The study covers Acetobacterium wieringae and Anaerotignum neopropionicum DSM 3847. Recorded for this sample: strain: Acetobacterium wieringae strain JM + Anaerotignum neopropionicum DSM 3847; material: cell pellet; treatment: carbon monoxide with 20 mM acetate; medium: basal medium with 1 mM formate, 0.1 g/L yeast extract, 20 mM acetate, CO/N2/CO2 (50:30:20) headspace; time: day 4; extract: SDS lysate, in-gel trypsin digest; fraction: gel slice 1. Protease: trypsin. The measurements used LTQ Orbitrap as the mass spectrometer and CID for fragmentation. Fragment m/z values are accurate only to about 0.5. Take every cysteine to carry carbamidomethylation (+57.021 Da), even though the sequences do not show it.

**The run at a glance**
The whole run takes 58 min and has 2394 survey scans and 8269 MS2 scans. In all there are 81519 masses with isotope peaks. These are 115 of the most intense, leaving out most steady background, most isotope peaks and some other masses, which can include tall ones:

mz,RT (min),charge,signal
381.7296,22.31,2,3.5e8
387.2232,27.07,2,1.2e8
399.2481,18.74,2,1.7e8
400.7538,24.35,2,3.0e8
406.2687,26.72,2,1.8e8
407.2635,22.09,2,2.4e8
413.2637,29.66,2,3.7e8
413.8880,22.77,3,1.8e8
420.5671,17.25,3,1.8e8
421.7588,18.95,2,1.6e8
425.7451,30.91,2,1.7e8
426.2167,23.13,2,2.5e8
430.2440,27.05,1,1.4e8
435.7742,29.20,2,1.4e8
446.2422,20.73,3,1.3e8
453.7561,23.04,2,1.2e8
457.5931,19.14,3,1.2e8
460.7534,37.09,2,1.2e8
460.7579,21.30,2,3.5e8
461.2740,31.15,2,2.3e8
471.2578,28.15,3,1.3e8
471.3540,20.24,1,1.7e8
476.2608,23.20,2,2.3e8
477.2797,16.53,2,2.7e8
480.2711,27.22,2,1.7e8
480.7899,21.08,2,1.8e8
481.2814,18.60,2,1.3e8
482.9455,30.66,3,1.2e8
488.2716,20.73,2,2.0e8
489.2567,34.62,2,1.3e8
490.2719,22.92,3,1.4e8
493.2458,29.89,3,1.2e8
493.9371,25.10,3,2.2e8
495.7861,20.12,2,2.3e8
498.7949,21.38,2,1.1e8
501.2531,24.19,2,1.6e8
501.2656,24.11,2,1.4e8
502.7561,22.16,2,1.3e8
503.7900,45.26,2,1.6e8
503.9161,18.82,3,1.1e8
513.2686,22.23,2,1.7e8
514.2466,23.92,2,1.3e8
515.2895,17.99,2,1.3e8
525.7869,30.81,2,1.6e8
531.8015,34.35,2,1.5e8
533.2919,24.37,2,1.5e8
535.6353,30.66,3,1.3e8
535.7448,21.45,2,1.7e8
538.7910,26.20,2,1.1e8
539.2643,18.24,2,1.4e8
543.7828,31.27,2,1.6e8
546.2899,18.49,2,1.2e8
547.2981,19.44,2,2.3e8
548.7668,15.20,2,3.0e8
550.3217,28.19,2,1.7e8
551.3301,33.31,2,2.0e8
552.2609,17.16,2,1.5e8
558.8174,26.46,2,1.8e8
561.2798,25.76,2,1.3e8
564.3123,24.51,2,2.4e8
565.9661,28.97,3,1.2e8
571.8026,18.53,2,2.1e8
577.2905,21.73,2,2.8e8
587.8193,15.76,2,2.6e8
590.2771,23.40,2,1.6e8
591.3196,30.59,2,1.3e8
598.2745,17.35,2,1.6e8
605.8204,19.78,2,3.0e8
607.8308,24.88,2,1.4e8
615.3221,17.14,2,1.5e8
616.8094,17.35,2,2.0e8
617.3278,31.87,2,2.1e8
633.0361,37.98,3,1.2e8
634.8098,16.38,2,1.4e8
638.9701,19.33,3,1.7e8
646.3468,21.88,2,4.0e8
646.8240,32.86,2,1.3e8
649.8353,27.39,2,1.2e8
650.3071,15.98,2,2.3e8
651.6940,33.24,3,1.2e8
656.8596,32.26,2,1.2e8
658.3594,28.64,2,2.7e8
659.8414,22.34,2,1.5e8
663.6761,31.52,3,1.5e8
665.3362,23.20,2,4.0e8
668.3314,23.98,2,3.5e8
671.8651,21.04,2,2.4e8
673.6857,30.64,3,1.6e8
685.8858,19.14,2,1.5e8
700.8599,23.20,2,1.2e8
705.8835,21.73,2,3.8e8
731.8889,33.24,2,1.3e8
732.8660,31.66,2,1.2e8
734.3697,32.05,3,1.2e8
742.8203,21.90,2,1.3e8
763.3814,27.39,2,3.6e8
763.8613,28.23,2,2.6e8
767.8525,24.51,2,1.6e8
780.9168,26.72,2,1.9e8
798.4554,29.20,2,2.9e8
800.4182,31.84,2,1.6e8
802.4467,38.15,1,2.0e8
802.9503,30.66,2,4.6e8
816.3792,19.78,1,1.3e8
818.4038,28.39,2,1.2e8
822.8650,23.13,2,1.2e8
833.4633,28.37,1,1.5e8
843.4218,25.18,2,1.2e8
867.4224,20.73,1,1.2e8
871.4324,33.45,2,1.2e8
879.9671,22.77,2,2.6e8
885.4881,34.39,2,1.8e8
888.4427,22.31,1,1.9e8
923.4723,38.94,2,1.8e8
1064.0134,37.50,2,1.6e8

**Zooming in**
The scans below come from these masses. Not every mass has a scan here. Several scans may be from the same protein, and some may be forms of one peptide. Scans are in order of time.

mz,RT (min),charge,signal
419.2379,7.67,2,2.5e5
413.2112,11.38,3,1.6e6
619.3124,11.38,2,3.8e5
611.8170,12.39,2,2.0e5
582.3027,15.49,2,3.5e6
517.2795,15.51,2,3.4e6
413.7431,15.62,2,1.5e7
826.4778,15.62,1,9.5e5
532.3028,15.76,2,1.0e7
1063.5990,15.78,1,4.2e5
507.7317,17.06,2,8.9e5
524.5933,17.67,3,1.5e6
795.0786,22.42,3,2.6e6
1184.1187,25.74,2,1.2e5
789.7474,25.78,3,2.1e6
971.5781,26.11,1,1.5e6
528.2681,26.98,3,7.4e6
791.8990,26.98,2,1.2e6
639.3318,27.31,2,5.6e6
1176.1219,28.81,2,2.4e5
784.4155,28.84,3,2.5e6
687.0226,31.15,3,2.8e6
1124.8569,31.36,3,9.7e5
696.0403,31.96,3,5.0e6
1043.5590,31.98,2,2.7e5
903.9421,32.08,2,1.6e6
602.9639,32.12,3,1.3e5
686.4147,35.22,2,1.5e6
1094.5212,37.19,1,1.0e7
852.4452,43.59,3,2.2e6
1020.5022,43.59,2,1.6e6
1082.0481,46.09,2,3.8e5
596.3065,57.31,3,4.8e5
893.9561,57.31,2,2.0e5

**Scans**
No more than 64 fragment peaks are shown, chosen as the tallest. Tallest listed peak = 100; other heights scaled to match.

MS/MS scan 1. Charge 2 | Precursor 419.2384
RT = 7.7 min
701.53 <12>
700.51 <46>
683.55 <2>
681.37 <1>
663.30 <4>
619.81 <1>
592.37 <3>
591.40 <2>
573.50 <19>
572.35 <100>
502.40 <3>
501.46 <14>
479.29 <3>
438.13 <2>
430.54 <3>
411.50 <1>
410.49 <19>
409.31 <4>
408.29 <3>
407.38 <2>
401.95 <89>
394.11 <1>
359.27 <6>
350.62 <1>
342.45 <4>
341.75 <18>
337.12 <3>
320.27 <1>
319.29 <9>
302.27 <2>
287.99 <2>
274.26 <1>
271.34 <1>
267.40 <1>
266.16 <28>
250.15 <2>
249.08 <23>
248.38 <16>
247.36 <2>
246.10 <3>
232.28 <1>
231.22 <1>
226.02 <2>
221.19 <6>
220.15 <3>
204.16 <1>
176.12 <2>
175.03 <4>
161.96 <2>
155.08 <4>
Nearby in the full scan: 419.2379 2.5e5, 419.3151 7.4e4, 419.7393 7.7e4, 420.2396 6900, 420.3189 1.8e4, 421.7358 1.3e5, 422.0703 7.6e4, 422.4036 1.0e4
Interpreted peaks: y1 +R = 175.03; y2 +A = 246.10; y3 +I = 359.27; y5 +AA = 501.46; y6 +A = 572.35; y7 +Q = 700.51; b2 +HQ = 266.16; b3 +A = 337.12; b4 +A = 408.29; b5 +A = 479.29; b6 +I = 592.37; b7 +A = 663.30; b2-H2O = 248.38; b2-NH3 = 249.08; b3-H2O = 319.29; p-H2O²⁺ = 410.49; y5 13C = 502.40; y6 13C = 573.50; y7 13C = 701.53
Call: HQAAAIAR, 99%

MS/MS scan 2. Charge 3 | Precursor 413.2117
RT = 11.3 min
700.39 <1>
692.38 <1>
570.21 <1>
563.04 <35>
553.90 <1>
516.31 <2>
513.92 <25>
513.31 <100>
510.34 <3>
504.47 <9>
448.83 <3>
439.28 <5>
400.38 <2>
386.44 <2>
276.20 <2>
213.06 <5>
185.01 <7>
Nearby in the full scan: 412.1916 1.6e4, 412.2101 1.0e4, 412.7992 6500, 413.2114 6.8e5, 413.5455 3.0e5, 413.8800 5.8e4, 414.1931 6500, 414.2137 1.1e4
Interpreted peaks: y3 +YTR = 439.28; y4 +A = 510.34; y7²⁺ +RDD = 448.83; y8²⁺ +E = 513.31; y9²⁺ +V = 563.04; b2 +IV = 213.06; y8-H2O²⁺ = 504.47; a2 = 185.01
Call: IVERDDAYTR, 99%

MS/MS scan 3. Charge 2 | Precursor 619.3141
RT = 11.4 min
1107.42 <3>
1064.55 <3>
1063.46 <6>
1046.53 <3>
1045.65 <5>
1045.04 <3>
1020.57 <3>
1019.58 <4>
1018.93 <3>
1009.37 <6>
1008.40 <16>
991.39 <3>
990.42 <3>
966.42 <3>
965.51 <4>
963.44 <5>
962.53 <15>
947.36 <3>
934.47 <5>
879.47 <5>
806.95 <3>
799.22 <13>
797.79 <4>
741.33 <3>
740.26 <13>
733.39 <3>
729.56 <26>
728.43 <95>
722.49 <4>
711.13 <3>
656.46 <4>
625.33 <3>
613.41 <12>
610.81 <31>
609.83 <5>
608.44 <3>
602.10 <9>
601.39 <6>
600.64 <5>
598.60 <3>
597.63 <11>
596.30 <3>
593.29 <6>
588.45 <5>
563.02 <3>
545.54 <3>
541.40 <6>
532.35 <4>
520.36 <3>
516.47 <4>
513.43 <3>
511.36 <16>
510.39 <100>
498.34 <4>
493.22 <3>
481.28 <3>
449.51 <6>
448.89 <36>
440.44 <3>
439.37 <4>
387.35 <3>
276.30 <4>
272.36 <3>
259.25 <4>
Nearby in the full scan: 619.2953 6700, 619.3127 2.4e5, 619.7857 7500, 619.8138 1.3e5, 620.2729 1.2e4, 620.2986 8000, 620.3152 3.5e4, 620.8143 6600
The same neutral mass as scan 2, in a different charge state and at about the same time. Recurring here: that scan's y3, y4 and y7²⁺.
Interpreted peaks: y2 +TR = 276.30; y3 +Y = 439.37; y4 +A = 510.39; y5 +D = 625.33; y6 +D = 740.26; y7²⁺ +R = 448.89; b4 = 498.34; b5 +D = 613.41; b6 +D = 728.43; b7 +A = 799.22; b8 +Y = 962.53; b9 +T = 1063.46; y2-NH3 = 259.25; y7-NH3 = 879.47; y8-NH3 = 1008.40; b4-NH3 = 481.28; b5-NH3 = 596.30; b9-H2O = 1045.65; p-H2O²⁺ = 610.81; y4 13C = 511.36; b6 13C = 729.56; y6 13C = 741.33; b8 13C = 963.44; y8-NH3 13C = 1009.37; b9 13C = 1064.55
Call: IVERDDAYTR, 99%

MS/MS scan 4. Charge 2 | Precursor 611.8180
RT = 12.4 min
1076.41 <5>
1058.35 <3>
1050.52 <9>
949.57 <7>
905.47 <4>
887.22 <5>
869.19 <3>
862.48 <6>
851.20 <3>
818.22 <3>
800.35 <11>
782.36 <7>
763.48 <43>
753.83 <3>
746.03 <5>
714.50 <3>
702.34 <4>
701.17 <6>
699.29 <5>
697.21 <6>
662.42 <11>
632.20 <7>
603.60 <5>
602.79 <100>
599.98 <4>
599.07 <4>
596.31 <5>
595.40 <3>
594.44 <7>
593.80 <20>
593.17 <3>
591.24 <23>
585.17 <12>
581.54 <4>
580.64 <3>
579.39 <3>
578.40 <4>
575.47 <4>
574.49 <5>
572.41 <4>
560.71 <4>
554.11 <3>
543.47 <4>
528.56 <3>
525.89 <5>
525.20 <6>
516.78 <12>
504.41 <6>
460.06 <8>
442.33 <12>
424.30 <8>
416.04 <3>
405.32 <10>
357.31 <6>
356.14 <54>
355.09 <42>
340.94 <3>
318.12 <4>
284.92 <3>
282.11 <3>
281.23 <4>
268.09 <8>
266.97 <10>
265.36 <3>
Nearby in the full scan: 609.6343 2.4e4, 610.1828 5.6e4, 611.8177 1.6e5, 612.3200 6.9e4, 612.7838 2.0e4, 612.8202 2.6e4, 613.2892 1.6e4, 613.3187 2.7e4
Interpreted peaks: y3 +GNK = 318.12; y4 +S = 405.32; y5 +V = 504.41; y6 +S = 591.24; y7 +A = 662.42; y8 +T = 763.48; y9 +V = 862.48; y10 +S = 949.57; y11 +T = 1050.52; b5 = 460.06; b10 = 905.47; y11-H2O²⁺ = 516.78; b5-H2O = 442.33; b9-H2O = 800.35; p-H2O²⁺ = 602.79
Call: TATSVTASVSGNK, 99%

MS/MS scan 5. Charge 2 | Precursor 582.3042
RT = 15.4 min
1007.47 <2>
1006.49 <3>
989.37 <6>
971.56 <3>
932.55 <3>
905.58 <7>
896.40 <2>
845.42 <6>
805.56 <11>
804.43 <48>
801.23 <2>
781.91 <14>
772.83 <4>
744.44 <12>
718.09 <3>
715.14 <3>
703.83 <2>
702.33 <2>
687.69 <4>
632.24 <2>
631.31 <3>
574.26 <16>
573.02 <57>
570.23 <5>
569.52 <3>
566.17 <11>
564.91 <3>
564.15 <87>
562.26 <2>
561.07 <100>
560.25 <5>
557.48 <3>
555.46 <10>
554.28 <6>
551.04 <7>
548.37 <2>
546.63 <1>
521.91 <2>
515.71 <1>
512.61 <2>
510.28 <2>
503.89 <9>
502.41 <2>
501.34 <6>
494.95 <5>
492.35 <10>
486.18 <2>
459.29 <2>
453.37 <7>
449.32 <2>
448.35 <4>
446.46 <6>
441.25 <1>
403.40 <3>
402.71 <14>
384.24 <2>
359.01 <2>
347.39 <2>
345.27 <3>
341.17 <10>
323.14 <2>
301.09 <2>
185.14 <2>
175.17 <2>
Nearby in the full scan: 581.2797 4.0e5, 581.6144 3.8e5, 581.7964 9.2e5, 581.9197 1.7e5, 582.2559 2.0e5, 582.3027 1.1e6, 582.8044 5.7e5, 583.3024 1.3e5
Interpreted peaks: y3 +GIR = 345.27; y7 = 744.44; y8 +T = 845.42; y9 +S = 932.55; b8 = 718.09; b11 +TGI = 989.37; b9-H2O = 801.23; b11-H2O = 971.56; p-H2O²⁺ = 573.02
Call: GSSSTGLQTGIR, 99%

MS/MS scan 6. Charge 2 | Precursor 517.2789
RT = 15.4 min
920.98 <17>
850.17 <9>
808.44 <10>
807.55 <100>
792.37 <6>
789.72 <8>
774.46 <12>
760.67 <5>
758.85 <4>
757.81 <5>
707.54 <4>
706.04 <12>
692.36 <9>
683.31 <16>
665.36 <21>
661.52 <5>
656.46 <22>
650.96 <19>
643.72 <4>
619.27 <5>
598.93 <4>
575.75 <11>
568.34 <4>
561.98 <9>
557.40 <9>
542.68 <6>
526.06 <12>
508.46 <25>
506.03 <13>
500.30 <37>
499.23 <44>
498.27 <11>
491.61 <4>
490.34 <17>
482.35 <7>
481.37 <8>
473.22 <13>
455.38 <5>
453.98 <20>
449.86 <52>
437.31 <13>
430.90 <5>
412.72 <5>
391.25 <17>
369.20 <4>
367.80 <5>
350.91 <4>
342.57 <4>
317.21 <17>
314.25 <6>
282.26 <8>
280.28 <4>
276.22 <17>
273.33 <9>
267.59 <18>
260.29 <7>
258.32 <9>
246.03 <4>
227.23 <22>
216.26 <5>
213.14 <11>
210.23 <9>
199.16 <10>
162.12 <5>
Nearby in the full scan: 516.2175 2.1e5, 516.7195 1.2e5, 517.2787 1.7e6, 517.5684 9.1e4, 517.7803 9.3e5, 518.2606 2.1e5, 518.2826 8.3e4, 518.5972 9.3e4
Interpreted peaks: y2 +TR = 276.22; y3 +D = 391.25; y4 +V = 490.34; y6 +TT = 692.36; y7 +D = 807.55; b2 +II = 227.23; a2 = 199.16; a3 = 314.25; p-H2O²⁺ = 508.46; y7 13C = 808.44
Call: IIDTTVDTR, 50%; none of these, 50%

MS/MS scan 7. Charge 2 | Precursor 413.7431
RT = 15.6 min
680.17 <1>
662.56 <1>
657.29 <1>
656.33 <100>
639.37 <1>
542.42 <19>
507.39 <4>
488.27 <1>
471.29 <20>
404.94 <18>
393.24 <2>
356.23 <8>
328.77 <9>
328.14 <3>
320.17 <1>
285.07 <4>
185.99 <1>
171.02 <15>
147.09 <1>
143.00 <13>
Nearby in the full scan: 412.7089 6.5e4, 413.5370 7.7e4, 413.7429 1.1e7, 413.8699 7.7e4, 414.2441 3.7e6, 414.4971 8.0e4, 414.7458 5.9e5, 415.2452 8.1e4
Interpreted peaks: y1 +K = 147.09; y5 = 471.29; y6 +A = 542.42; y7 +N = 656.33; y7²⁺ = 328.77; b2 +GI = 171.02; b3 +N = 285.07; b4 +A = 356.23; a2 = 143.00; a4 = 328.14; p-H2O²⁺ = 404.94; y7 13C = 657.29
Call: GINAPGGIK, 99%

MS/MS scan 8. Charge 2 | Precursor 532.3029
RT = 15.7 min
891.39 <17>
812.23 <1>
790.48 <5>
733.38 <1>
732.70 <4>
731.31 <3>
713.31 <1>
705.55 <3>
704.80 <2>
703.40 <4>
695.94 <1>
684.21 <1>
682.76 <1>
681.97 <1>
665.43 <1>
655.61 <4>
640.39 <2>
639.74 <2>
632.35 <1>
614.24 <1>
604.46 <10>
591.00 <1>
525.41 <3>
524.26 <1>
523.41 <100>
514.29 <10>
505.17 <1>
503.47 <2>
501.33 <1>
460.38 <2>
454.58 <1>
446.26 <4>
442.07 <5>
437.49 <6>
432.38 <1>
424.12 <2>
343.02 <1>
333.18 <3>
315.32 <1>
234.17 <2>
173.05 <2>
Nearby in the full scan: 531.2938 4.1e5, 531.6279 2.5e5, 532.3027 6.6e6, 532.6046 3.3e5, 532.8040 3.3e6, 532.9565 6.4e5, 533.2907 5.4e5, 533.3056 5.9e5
Interpreted peaks: y5 = 503.47; y6 +T = 604.46; y8 +SV = 790.48; y9 +T = 891.39; y9²⁺ = 446.26; b5 = 460.38; b8 +TAV = 731.31; b5-H2O = 442.07; p-H2O²⁺ = 523.41
Call: TATSVTAVVSK, 99%

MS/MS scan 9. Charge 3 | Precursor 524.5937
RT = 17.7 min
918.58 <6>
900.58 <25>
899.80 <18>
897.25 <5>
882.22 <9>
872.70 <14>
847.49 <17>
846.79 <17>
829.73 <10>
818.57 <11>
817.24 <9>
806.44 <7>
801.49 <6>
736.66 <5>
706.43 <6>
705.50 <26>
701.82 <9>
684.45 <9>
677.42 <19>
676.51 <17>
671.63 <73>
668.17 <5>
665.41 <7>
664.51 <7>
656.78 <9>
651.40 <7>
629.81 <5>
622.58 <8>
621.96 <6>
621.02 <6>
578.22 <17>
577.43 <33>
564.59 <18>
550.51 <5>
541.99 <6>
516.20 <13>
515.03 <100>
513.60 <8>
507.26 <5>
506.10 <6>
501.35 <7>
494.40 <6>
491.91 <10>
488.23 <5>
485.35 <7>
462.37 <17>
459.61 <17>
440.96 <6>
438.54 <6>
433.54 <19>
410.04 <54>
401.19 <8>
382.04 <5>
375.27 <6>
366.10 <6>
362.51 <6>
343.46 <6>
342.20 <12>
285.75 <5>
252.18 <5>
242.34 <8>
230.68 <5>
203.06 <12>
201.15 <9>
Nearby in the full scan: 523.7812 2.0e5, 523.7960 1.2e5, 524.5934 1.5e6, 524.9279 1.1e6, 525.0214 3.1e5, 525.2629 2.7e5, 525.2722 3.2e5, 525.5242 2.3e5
Interpreted peaks: none made
Call: no peptide assigned

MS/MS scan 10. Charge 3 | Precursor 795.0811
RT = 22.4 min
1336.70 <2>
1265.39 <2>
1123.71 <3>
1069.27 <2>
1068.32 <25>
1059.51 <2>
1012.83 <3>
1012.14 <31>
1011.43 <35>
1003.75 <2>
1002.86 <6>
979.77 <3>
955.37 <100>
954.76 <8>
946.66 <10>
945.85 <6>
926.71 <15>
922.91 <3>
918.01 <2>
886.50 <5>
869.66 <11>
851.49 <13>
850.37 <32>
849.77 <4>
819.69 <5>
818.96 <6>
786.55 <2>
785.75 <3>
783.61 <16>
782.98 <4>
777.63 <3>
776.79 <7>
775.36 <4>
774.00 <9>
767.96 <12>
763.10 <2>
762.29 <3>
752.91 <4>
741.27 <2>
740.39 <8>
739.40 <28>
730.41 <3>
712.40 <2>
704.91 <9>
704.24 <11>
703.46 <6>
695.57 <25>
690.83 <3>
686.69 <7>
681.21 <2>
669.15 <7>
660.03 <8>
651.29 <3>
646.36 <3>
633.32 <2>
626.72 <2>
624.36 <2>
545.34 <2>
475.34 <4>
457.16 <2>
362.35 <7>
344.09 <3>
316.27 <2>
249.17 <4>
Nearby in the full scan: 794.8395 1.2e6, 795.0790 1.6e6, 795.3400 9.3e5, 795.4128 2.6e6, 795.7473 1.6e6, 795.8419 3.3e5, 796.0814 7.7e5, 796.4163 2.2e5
Interpreted peaks: y8 = 850.37; y15²⁺ = 775.36; y16²⁺ +S = 818.96; y17²⁺ +T = 869.66; y18²⁺ +N = 926.71; y19²⁺ +G = 955.37; y20²⁺ +L = 1011.43; y21²⁺ +L = 1068.32; b2 +M[Oxidation]T = 249.17; b3 +L = 362.35; b4 +L = 475.34; b6 +GN = 646.36; b14²⁺ = 703.46; b3-H2O = 344.09; b4-H2O = 457.16; b7-NH3 = 730.41; y8 13C = 851.49
Call: M[Oxidation]TLLGNTSANITATKPM[Oxidation]TASTVK, 99%

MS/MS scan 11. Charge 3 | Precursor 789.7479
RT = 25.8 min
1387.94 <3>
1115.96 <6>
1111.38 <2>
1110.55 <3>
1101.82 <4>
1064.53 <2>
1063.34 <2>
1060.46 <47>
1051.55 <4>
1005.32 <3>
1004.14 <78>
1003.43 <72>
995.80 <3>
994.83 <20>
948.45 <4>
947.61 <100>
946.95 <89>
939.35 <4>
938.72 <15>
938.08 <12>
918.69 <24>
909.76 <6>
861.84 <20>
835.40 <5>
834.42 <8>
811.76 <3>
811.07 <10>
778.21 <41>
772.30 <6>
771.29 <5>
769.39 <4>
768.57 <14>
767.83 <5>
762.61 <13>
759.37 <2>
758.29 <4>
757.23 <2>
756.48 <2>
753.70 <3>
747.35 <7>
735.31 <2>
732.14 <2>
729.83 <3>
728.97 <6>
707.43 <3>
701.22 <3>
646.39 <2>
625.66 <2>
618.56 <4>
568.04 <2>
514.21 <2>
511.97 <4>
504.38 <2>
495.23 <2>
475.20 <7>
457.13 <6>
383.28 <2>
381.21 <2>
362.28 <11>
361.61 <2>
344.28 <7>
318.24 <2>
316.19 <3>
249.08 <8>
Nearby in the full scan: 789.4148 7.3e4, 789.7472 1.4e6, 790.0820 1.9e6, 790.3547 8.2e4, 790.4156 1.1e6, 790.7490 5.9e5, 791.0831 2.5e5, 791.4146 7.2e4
Against scan 10, the neutral mass is about 16.00 Da lighter. Shared peaks include scan 10's b2, b3, b4 and b6. Shifted by that mass, divided by the ion's charge: scan 10's y16²⁺ to 811.07, y17²⁺ to 861.84, y18²⁺ to 918.69, y19²⁺ to 946.95, y20²⁺ to 1003.43.
Interpreted peaks: y11²⁺ = 568.04; y12²⁺ +T = 618.56; y14²⁺ +NI = 732.14; y16²⁺ +SA = 811.07; y17²⁺ +T = 861.84; y18²⁺ +N = 918.69; y19²⁺ +G = 946.95; y20²⁺ +L = 1003.43; y21²⁺ +L = 1060.46; y22²⁺ +T = 1110.55; b2 +M[Oxidation]T = 249.08; b3 +L = 362.28; b4 +L = 475.20; b6 +GN = 646.39; b7 +T = 747.35; y19-H2O²⁺ = 938.08; b5-H2O = 514.21; y20-H2O²⁺ or y20-NH3²⁺ = 994.83
Call: M[Oxidation]TLLGNTSANITATKPMTASTVK, 99%

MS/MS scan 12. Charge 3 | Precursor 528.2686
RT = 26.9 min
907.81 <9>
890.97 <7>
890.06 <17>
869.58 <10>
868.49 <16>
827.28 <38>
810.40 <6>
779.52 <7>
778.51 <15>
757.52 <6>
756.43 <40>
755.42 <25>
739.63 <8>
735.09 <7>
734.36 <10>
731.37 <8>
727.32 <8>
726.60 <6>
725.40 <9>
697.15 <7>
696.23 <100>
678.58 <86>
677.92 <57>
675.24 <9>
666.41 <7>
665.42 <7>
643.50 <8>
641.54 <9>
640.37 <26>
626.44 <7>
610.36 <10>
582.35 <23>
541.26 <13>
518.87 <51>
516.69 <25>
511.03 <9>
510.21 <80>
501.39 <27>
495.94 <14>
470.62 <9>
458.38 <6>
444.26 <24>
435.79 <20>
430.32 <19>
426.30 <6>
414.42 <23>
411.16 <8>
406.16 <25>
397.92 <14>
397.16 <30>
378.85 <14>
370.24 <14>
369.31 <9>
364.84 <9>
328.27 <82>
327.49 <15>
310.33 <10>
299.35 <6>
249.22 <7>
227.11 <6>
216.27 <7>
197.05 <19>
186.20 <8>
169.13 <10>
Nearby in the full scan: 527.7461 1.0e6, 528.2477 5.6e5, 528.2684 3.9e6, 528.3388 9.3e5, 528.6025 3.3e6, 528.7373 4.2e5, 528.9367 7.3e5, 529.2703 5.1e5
Interpreted peaks: y5 = 582.35; y6 +N = 696.23; y7 +M = 827.28; y7²⁺ = 414.42; y8²⁺ +L = 470.62; b4 = 458.38; b6 +AN = 643.50; b7 +L = 756.43; b7²⁺ = 378.85; b8²⁺ +M = 444.26; b9²⁺ +N = 501.39; y7-NH3 = 810.40; y9-H2O²⁺ = 518.87; b12-H2O²⁺ = 666.41; b12²⁺ or y12-H2O²⁺ = 675.24; y6 13C = 697.15; b7 13C = 757.52
Call: SKELANLMNSNFSK, 99%

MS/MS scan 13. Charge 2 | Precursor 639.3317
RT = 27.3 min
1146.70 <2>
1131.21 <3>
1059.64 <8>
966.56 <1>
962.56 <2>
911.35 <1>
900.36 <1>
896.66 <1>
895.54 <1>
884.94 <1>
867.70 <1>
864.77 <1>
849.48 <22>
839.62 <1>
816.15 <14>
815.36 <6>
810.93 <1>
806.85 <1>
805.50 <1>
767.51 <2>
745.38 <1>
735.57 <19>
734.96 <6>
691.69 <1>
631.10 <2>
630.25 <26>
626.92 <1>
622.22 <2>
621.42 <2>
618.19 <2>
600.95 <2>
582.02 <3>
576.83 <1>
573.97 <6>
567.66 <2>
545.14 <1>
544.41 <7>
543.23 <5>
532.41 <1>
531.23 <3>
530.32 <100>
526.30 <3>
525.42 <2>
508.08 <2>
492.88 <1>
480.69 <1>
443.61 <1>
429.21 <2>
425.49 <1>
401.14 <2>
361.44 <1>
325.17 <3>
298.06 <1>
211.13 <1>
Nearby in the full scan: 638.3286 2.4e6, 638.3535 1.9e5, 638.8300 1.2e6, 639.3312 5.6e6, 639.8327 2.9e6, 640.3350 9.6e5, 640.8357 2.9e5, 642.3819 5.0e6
Interpreted peaks: y6 = 735.57; y7 +N = 849.48; y8 +L = 962.56; y9 +P = 1059.64; y9²⁺ = 530.32; y10²⁺ +S = 573.97; b4 = 429.21; b5 +N = 543.23; b5-NH3 = 526.30; p-H2O²⁺ = 630.25
Call: MSPLNPNYLTK, 99%

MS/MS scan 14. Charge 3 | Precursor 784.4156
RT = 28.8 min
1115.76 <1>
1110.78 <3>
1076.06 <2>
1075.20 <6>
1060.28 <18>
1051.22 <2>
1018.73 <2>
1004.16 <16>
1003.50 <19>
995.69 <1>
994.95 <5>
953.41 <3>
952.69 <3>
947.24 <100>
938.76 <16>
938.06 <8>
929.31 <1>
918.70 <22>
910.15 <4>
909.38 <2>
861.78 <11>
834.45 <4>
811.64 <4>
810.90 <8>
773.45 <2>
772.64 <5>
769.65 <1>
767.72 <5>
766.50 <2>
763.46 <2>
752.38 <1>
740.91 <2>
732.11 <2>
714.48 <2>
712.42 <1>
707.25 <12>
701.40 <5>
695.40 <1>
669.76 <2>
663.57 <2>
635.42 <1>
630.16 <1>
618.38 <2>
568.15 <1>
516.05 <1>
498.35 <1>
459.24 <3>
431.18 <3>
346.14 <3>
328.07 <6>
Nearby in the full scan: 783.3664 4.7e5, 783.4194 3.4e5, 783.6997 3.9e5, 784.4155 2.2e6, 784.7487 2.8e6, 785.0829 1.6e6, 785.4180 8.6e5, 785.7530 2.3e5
Relative to scan 11, the neutral mass is about 16.00 Da lighter. The peaks in common include scan 11's y14²⁺, y16²⁺, y17²⁺, y18²⁺, y19²⁺, y21²⁺ and y22²⁺. Moved by the same mass: scan 11's b3 to 346.14, b4 to 459.24.
Interpreted peaks: y8 = 834.45; y14²⁺ = 732.11; y15²⁺ +A = 767.72; y16²⁺ +S = 810.90; y17²⁺ +T = 861.78; y18²⁺ +N = 918.70; y19²⁺ +G = 947.24; y21²⁺ +LL = 1060.28; y21³⁺ = 707.25; y22²⁺ +T = 1110.78; b3 +MTL = 346.14; b4 +L = 459.24; y19-H2O²⁺ = 938.06; b3-H2O = 328.07; a4 = 431.18; b10 or y20²⁺ = 1003.50
Call: MTLLGNTSANITATKPMTASTVK, 99%

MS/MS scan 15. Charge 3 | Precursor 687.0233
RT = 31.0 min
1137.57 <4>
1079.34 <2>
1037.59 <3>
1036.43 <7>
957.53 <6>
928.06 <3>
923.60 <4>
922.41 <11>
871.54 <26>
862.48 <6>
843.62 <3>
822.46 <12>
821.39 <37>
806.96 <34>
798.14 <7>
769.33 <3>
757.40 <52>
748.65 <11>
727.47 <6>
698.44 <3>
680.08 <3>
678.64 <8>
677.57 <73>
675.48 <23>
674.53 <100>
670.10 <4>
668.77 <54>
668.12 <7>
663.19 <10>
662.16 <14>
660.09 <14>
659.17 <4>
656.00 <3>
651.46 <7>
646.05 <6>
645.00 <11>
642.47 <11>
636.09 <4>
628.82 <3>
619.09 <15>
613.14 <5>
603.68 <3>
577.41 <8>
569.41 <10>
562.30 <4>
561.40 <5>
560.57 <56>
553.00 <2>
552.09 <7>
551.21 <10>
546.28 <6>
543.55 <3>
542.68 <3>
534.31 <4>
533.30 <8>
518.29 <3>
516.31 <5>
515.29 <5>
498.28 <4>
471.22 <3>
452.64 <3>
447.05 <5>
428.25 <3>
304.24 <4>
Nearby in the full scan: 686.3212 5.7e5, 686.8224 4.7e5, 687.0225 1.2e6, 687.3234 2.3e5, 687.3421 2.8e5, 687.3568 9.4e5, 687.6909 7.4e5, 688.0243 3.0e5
Interpreted peaks: y7 = 727.47; y12²⁺ = 642.47; y14²⁺ +ET = 757.40; y15²⁺ +V = 806.96; y16²⁺ +E = 871.54; y17²⁺ +L = 928.06; y17³⁺ = 619.09; b5 = 546.28
Call: GFLEVETPM[Oxidation]LAKPTPEGAR, 90%

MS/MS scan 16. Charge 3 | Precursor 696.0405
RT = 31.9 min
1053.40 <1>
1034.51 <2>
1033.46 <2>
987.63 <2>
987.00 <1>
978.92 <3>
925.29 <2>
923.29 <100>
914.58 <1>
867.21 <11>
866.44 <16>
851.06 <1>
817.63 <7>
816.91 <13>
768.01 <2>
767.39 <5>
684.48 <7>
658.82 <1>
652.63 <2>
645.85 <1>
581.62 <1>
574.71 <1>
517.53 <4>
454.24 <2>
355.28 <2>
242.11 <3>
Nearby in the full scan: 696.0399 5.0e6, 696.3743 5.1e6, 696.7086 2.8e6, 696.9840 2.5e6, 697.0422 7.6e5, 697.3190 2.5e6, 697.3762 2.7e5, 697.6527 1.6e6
Interpreted peaks: y9 = 1033.46; y9²⁺ = 517.53; y13²⁺ = 767.39; y14²⁺ +V = 816.91; y15²⁺ +V = 866.44; y16²⁺ +L = 923.29; b2 +IQ = 242.11; b3 +L = 355.28; b4 +V = 454.24; y9 13C = 1034.51
Call: IQLVVNEEKPEAFEIAEK, 90%

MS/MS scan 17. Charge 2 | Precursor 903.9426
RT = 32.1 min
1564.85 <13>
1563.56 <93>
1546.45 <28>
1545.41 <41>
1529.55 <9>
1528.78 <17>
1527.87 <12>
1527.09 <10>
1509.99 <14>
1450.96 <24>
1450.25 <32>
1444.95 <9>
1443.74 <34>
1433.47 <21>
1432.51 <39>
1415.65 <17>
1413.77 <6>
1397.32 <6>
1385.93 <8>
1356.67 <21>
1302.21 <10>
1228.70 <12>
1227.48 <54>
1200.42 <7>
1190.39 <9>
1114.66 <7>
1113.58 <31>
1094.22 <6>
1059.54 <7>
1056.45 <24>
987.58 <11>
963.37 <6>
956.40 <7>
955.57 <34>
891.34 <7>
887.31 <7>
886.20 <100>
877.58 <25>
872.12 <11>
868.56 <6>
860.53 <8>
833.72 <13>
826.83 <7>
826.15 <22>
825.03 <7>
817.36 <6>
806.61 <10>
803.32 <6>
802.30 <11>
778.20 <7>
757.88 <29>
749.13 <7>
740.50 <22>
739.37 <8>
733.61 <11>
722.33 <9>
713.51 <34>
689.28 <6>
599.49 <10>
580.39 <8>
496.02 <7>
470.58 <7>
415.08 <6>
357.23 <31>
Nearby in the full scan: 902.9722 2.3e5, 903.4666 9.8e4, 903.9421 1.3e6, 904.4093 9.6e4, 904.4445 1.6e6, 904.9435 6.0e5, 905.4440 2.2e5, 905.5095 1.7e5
Interpreted peaks: y3 +LPK = 357.23; y5 +EI = 599.49; y6 +N = 713.51; y8 +EL = 955.57; y9 +T = 1056.45; y10 +G = 1113.58; y11 +N = 1227.48; y12 +E = 1356.67; y13 +S = 1443.74; y13²⁺ = 722.33; y14²⁺ +A = 757.88; b5 = 580.39; b10 = 1094.22; b14 = 1563.56; b9-H2O = 963.37; b11-H2O = 1190.39; b13-H2O = 1432.51; y8 13C = 956.40; y10 13C = 1114.66; b13-H2O 13C = 1433.47
Call: EYASENGTELNEILPK, 99%

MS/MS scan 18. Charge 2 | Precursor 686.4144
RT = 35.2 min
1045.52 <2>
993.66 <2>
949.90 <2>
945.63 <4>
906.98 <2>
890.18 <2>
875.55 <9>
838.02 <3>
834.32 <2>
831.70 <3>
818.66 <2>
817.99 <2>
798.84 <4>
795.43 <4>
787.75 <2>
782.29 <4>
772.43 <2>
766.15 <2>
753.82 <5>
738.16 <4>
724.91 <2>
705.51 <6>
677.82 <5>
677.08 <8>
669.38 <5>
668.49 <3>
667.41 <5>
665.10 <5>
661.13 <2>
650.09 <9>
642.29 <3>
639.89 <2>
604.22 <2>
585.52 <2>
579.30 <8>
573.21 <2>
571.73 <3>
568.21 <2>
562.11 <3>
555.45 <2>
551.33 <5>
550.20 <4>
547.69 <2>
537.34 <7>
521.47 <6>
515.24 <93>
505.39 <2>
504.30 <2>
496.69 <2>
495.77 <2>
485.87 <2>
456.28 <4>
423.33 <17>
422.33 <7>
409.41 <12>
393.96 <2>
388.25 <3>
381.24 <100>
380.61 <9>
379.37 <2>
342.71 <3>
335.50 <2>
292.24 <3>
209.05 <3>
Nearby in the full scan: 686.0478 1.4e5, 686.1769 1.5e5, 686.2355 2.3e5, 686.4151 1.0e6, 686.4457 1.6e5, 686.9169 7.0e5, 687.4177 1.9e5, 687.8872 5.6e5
Interpreted peaks: y4 = 422.33; y5 +V = 521.47; y7 +AI = 705.51; y9 +GI = 875.55; b7 = 667.41; y5-NH3 = 504.30; b6-NH3 = 537.34; p-H2O²⁺ = 677.08
Call: VLNGLGIAIVSTSK, 99%

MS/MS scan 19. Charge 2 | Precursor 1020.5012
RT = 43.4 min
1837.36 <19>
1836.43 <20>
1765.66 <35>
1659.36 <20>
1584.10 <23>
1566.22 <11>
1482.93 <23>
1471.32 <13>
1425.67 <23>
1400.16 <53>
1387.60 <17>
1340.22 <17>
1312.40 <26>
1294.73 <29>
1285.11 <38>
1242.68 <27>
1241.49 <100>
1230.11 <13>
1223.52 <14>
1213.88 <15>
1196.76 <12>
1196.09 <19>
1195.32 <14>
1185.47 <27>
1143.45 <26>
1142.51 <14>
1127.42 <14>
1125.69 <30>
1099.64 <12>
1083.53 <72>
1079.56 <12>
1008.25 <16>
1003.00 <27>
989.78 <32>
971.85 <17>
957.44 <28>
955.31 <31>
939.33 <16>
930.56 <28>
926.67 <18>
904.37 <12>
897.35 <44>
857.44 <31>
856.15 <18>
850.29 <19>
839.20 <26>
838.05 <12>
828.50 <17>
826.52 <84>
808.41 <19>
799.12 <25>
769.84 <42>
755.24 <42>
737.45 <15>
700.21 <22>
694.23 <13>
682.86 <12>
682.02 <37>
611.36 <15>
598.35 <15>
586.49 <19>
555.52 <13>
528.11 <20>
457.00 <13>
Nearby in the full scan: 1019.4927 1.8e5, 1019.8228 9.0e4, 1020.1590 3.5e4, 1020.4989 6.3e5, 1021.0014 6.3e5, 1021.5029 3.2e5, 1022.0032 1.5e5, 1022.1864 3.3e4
Interpreted peaks: y7 = 755.24; y8 +A = 826.52; y9 +A = 897.35; y10 +W = 1083.53; y12 +GT = 1241.49; y13 +A = 1312.40; y14 +L = 1425.67; b8 = 799.12; b9 +G = 856.15; b10 +T = 957.44; b11 +W = 1143.45; b17 = 1765.66; y12-H2O = 1223.52; b10-H2O = 939.33; a7 = 700.21; y12 13C = 1242.68
Call: AVSVEELAGTWAADTTYAGK, 99%

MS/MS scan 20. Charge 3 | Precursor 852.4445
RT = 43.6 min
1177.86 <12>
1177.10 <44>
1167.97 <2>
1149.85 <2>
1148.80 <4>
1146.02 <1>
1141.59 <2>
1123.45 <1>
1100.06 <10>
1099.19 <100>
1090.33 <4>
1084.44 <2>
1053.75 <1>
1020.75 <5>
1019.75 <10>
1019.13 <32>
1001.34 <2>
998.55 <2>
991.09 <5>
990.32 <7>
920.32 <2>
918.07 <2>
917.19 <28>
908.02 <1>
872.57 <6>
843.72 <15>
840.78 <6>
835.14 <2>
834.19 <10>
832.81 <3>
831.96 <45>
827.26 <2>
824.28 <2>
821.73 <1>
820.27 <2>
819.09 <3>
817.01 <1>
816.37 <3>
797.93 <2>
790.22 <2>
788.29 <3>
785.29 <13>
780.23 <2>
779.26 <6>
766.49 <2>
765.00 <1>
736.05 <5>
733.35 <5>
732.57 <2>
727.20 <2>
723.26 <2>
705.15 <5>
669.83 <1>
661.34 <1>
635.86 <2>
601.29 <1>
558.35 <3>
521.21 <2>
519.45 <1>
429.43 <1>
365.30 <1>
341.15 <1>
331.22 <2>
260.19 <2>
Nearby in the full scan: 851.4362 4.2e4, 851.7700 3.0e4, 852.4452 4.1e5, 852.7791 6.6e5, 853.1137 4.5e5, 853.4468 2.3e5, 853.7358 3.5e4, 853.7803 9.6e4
Interpreted peaks: y8 = 872.57; y10 +RL = 1141.59; y13²⁺ +SIE = 736.05; y16²⁺ +GAS = 843.72; y17²⁺ +F = 917.19; y19²⁺ +GF = 1019.13; y20²⁺ +C = 1099.19; y20³⁺ = 733.35; y21²⁺ +V = 1148.80; y22²⁺ +G = 1177.10; y22³⁺ = 785.29; y23³⁺ +T = 819.09; b10 = 998.55; b6-H2O = 558.35; a4 = 331.22
Call: TTGVCGFFGASSIERLPTEIAITK, 99%

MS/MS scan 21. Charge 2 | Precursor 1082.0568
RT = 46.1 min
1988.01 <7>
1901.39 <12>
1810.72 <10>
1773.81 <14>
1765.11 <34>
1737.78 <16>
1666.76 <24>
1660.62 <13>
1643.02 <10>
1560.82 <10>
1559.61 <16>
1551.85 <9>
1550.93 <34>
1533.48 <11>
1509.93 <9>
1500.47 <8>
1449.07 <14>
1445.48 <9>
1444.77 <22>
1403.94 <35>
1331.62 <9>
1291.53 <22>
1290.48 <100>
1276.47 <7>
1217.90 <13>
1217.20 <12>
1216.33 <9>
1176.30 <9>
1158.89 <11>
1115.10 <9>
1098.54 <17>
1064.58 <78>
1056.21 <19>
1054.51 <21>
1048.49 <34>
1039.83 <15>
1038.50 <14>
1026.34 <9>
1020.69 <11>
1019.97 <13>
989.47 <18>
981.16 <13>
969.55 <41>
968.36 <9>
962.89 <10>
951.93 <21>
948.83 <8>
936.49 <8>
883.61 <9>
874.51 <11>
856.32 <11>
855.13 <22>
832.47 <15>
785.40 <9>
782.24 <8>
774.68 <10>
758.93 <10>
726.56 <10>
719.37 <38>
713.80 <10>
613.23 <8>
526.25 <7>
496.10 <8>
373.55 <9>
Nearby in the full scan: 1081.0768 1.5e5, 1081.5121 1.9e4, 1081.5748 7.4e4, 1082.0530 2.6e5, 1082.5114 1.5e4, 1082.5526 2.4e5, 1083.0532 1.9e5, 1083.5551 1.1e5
Interpreted peaks: y6 = 719.37; y7 +L = 832.47; y9 +TD = 1048.49; y11 +NQ = 1290.48; y12 +I = 1403.94; y13 +F = 1550.93; y15 +VD = 1765.11; b6 = 613.23; b12 = 1331.62; b13 +L = 1444.77; b14 +D = 1559.61; b15 +T = 1660.62; b16 +I = 1773.81; b9-H2O = 969.55; b10-NH3 = 1098.54; y11 13C = 1291.53; y13 13C = 1551.85
Call: EGLVVDFINQTDLDTIQDK, 90%

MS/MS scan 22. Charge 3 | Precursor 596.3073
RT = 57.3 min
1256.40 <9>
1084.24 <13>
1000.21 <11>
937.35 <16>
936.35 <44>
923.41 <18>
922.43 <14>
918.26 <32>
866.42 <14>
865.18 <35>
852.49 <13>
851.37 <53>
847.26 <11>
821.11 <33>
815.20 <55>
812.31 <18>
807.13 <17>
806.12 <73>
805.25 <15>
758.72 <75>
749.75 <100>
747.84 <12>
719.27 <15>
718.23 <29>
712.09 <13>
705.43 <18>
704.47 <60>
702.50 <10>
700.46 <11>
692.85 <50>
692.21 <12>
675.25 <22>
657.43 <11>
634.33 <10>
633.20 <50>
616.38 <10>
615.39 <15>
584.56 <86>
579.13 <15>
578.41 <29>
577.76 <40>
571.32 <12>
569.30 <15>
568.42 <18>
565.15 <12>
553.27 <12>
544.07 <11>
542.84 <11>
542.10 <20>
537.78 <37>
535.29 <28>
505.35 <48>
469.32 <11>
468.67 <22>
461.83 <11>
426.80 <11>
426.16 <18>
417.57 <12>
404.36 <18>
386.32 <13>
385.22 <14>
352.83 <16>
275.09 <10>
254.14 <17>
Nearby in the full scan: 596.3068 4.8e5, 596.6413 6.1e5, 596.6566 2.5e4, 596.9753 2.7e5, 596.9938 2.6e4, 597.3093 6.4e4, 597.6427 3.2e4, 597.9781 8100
Interpreted peaks: y2 +QK = 275.09; y3 +E = 404.36; y4 +T = 505.35; y5 +Q = 633.20; y6 +A = 704.47; y6²⁺ = 352.83; y7 +F = 851.37; y7²⁺ = 426.16; y8 +A = 922.43; y8²⁺ = 461.83; y9²⁺ +F = 535.29; y13²⁺ = 758.72; y14²⁺ +I = 815.20; b4 = 385.22; b6 +DA = 571.32; b7 +F = 718.23; b8 +F = 865.18; b9 +A = 936.35; b9²⁺ = 468.67; b10²⁺ +F = 542.10; b11²⁺ +A = 577.76; b13²⁺ +QT = 692.21; b15²⁺ +EQ = 821.11; b3-H2O = 254.14; b6-H2O = 553.27; b14-H2O²⁺ = 747.84; y5 13C = 634.33; y6 13C = 705.43; b7 13C = 719.27; y7 13C = 852.49; b9 13C = 937.35
Call: ASIIDAFFAFAQTEQK, 99%

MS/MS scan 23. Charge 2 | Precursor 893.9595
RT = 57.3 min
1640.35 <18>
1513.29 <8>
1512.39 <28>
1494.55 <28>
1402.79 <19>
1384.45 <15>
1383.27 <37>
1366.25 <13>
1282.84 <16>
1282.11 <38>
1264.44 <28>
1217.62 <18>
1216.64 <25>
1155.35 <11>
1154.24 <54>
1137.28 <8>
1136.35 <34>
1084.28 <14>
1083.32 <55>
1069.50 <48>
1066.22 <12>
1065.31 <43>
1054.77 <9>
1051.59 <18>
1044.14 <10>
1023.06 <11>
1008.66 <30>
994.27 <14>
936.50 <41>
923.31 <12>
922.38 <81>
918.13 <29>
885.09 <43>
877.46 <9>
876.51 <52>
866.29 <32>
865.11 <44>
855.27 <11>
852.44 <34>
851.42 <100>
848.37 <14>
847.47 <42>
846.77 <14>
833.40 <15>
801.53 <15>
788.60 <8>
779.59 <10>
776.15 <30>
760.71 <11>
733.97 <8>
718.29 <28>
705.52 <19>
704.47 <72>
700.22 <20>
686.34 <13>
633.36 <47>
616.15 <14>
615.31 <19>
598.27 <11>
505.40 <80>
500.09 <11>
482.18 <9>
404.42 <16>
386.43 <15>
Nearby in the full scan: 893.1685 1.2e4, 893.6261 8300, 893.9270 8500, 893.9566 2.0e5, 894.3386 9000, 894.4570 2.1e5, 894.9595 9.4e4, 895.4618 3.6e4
The same neutral mass as scan 22, at another charge and at about the same time. Recurring here: scan 22's b7, b9, y4, y5, y6, y7 and y8.
Interpreted peaks: y4 = 505.40; y5 +Q = 633.36; y6 +A = 704.47; y7 +F = 851.42; y8 +A = 922.38; y9 +F = 1069.50; y10 +F = 1216.64; y12 +DA = 1402.79; b5 = 500.09; b7 +AF = 718.29; b9 +FA = 936.50; b10 +F = 1083.32; y5-H2O = 615.31; y6-H2O = 686.34; y7-H2O = 833.40; b5-H2O = 482.18; b7-H2O = 700.22; b12-H2O = 1264.44; b14-H2O = 1494.55; p-H2O²⁺ = 885.09; y6 13C = 705.52; y7 13C = 852.44; y8 13C = 923.31; b10 13C = 1084.28; y10 13C = 1217.62
Call: ASIIDAFFAFAQTEQK, 99%

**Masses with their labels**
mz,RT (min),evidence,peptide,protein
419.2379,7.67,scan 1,HQAAAIAR,aspS
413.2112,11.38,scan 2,IVERDDAYTR,MurNAc-LAA domain-containing protein (A0A5D0WT33)
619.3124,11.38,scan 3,IVERDDAYTR,MurNAc-LAA domain-containing protein (A0A5D0WT33)
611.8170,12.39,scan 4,TATSVTASVSGNK,MurNAc-LAA domain-containing protein (A0A5D0WT33)
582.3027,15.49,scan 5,GSSSTGLQTGIR,MurNAc-LAA domain-containing protein (A0A5D0WT33)
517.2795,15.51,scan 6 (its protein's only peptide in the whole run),IIDTTVDTR (uncertain),"DEAD/DEAH box helicase (A0A5D0WWA7), if the peptide is right (rests on one peptide)"
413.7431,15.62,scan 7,GINAPGGIK,MurNAc-LAA domain-containing protein (A0A5D0WT33)
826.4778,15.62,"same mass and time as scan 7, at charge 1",GINAPGGIK,MurNAc-LAA domain-containing protein (A0A5D0WT33)
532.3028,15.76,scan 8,TATSVTAVVSK,MurNAc-LAA domain-containing protein (A0A5D0WT33)
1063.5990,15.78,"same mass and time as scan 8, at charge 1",TATSVTAVVSK,MurNAc-LAA domain-containing protein (A0A5D0WT33)
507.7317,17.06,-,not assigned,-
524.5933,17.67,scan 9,not assigned,-
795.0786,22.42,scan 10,M[Oxidation]TLLGNTSANITATKPM[Oxidation]TASTVK,MurNAc-LAA domain-containing protein (A0A5D0WT33)
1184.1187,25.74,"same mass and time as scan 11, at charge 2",M[Oxidation]TLLGNTSANITATKPMTASTVK,MurNAc-LAA domain-containing protein (A0A5D0WT33)
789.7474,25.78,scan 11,M[Oxidation]TLLGNTSANITATKPMTASTVK,MurNAc-LAA domain-containing protein (A0A5D0WT33)
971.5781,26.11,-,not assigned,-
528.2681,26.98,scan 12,SKELANLMNSNFSK,MurNAc-LAA domain-containing protein (A0A5D0WT33)
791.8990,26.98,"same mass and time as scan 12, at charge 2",SKELANLMNSNFSK,MurNAc-LAA domain-containing protein (A0A5D0WT33)
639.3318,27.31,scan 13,MSPLNPNYLTK,Type I restriction enzyme endonuclease subunit (A0A5D0WQR7)
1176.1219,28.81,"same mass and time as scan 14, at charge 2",MTLLGNTSANITATKPMTASTVK,MurNAc-LAA domain-containing protein (A0A5D0WT33)
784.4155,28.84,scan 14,MTLLGNTSANITATKPMTASTVK,MurNAc-LAA domain-containing protein (A0A5D0WT33)
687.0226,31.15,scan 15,GFLEVETPM[Oxidation]LAKPTPEGAR,aspS
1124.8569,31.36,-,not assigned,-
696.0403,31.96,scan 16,IQLVVNEEKPEAFEIAEK,aspS
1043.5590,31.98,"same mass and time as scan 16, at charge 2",IQLVVNEEKPEAFEIAEK,aspS
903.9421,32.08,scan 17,EYASENGTELNEILPK,Type I restriction enzyme endonuclease subunit (A0A5D0WQR7)
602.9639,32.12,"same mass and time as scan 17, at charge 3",EYASENGTELNEILPK,Type I restriction enzyme endonuclease subunit (A0A5D0WQR7)
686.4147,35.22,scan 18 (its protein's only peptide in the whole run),VLNGLGIAIVSTSK,rpsH (rests on one peptide)
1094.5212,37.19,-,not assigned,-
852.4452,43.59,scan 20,TTGVCGFFGASSIERLPTEIAITK,Phosphoenolpyruvate hydrolase family protein (A0A1F2PK07)
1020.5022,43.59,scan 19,AVSVEELAGTWAADTTYAGK,MurNAc-LAA domain-containing protein (A0A5D0WT33)
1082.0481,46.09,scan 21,EGLVVDFINQTDLDTIQDK,Type I restriction enzyme endonuclease subunit (A0A5D0WQR7)
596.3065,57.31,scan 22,ASIIDAFFAFAQTEQK,Type I restriction enzyme endonuclease subunit (A0A5D0WQR7)
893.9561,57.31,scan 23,ASIIDAFFAFAQTEQK,Type I restriction enzyme endonuclease subunit (A0A5D0WQR7)

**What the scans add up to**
- Scans 1, 15 and 16: 3 peptides of Aspartate--tRNA ligase (aspS, A0ABY6HAA5). These scans cover residues 49-66, 148-155 and 162-180 of its 589 residues.
- Scans 2, 3, 4, 5, 7, 8, 10, 11, 12, 14 and 19: 8 peptides of MurNAc-LAA domain-containing protein (FXB42_04285, A0A5D0WT33). These scans cover residues 179-192, 203-212, 469-479, 570-582, 589-597, 655-677, 871-882 and 914-933 of its 941 residues.
- Scans 13, 17, 21, 22 and 23: 4 peptides of Type I restriction enzyme endonuclease subunit (FXB42_06660, A0A5D0WQR7). These scans cover residues 922-956 and 984-1010 of its 1032 residues.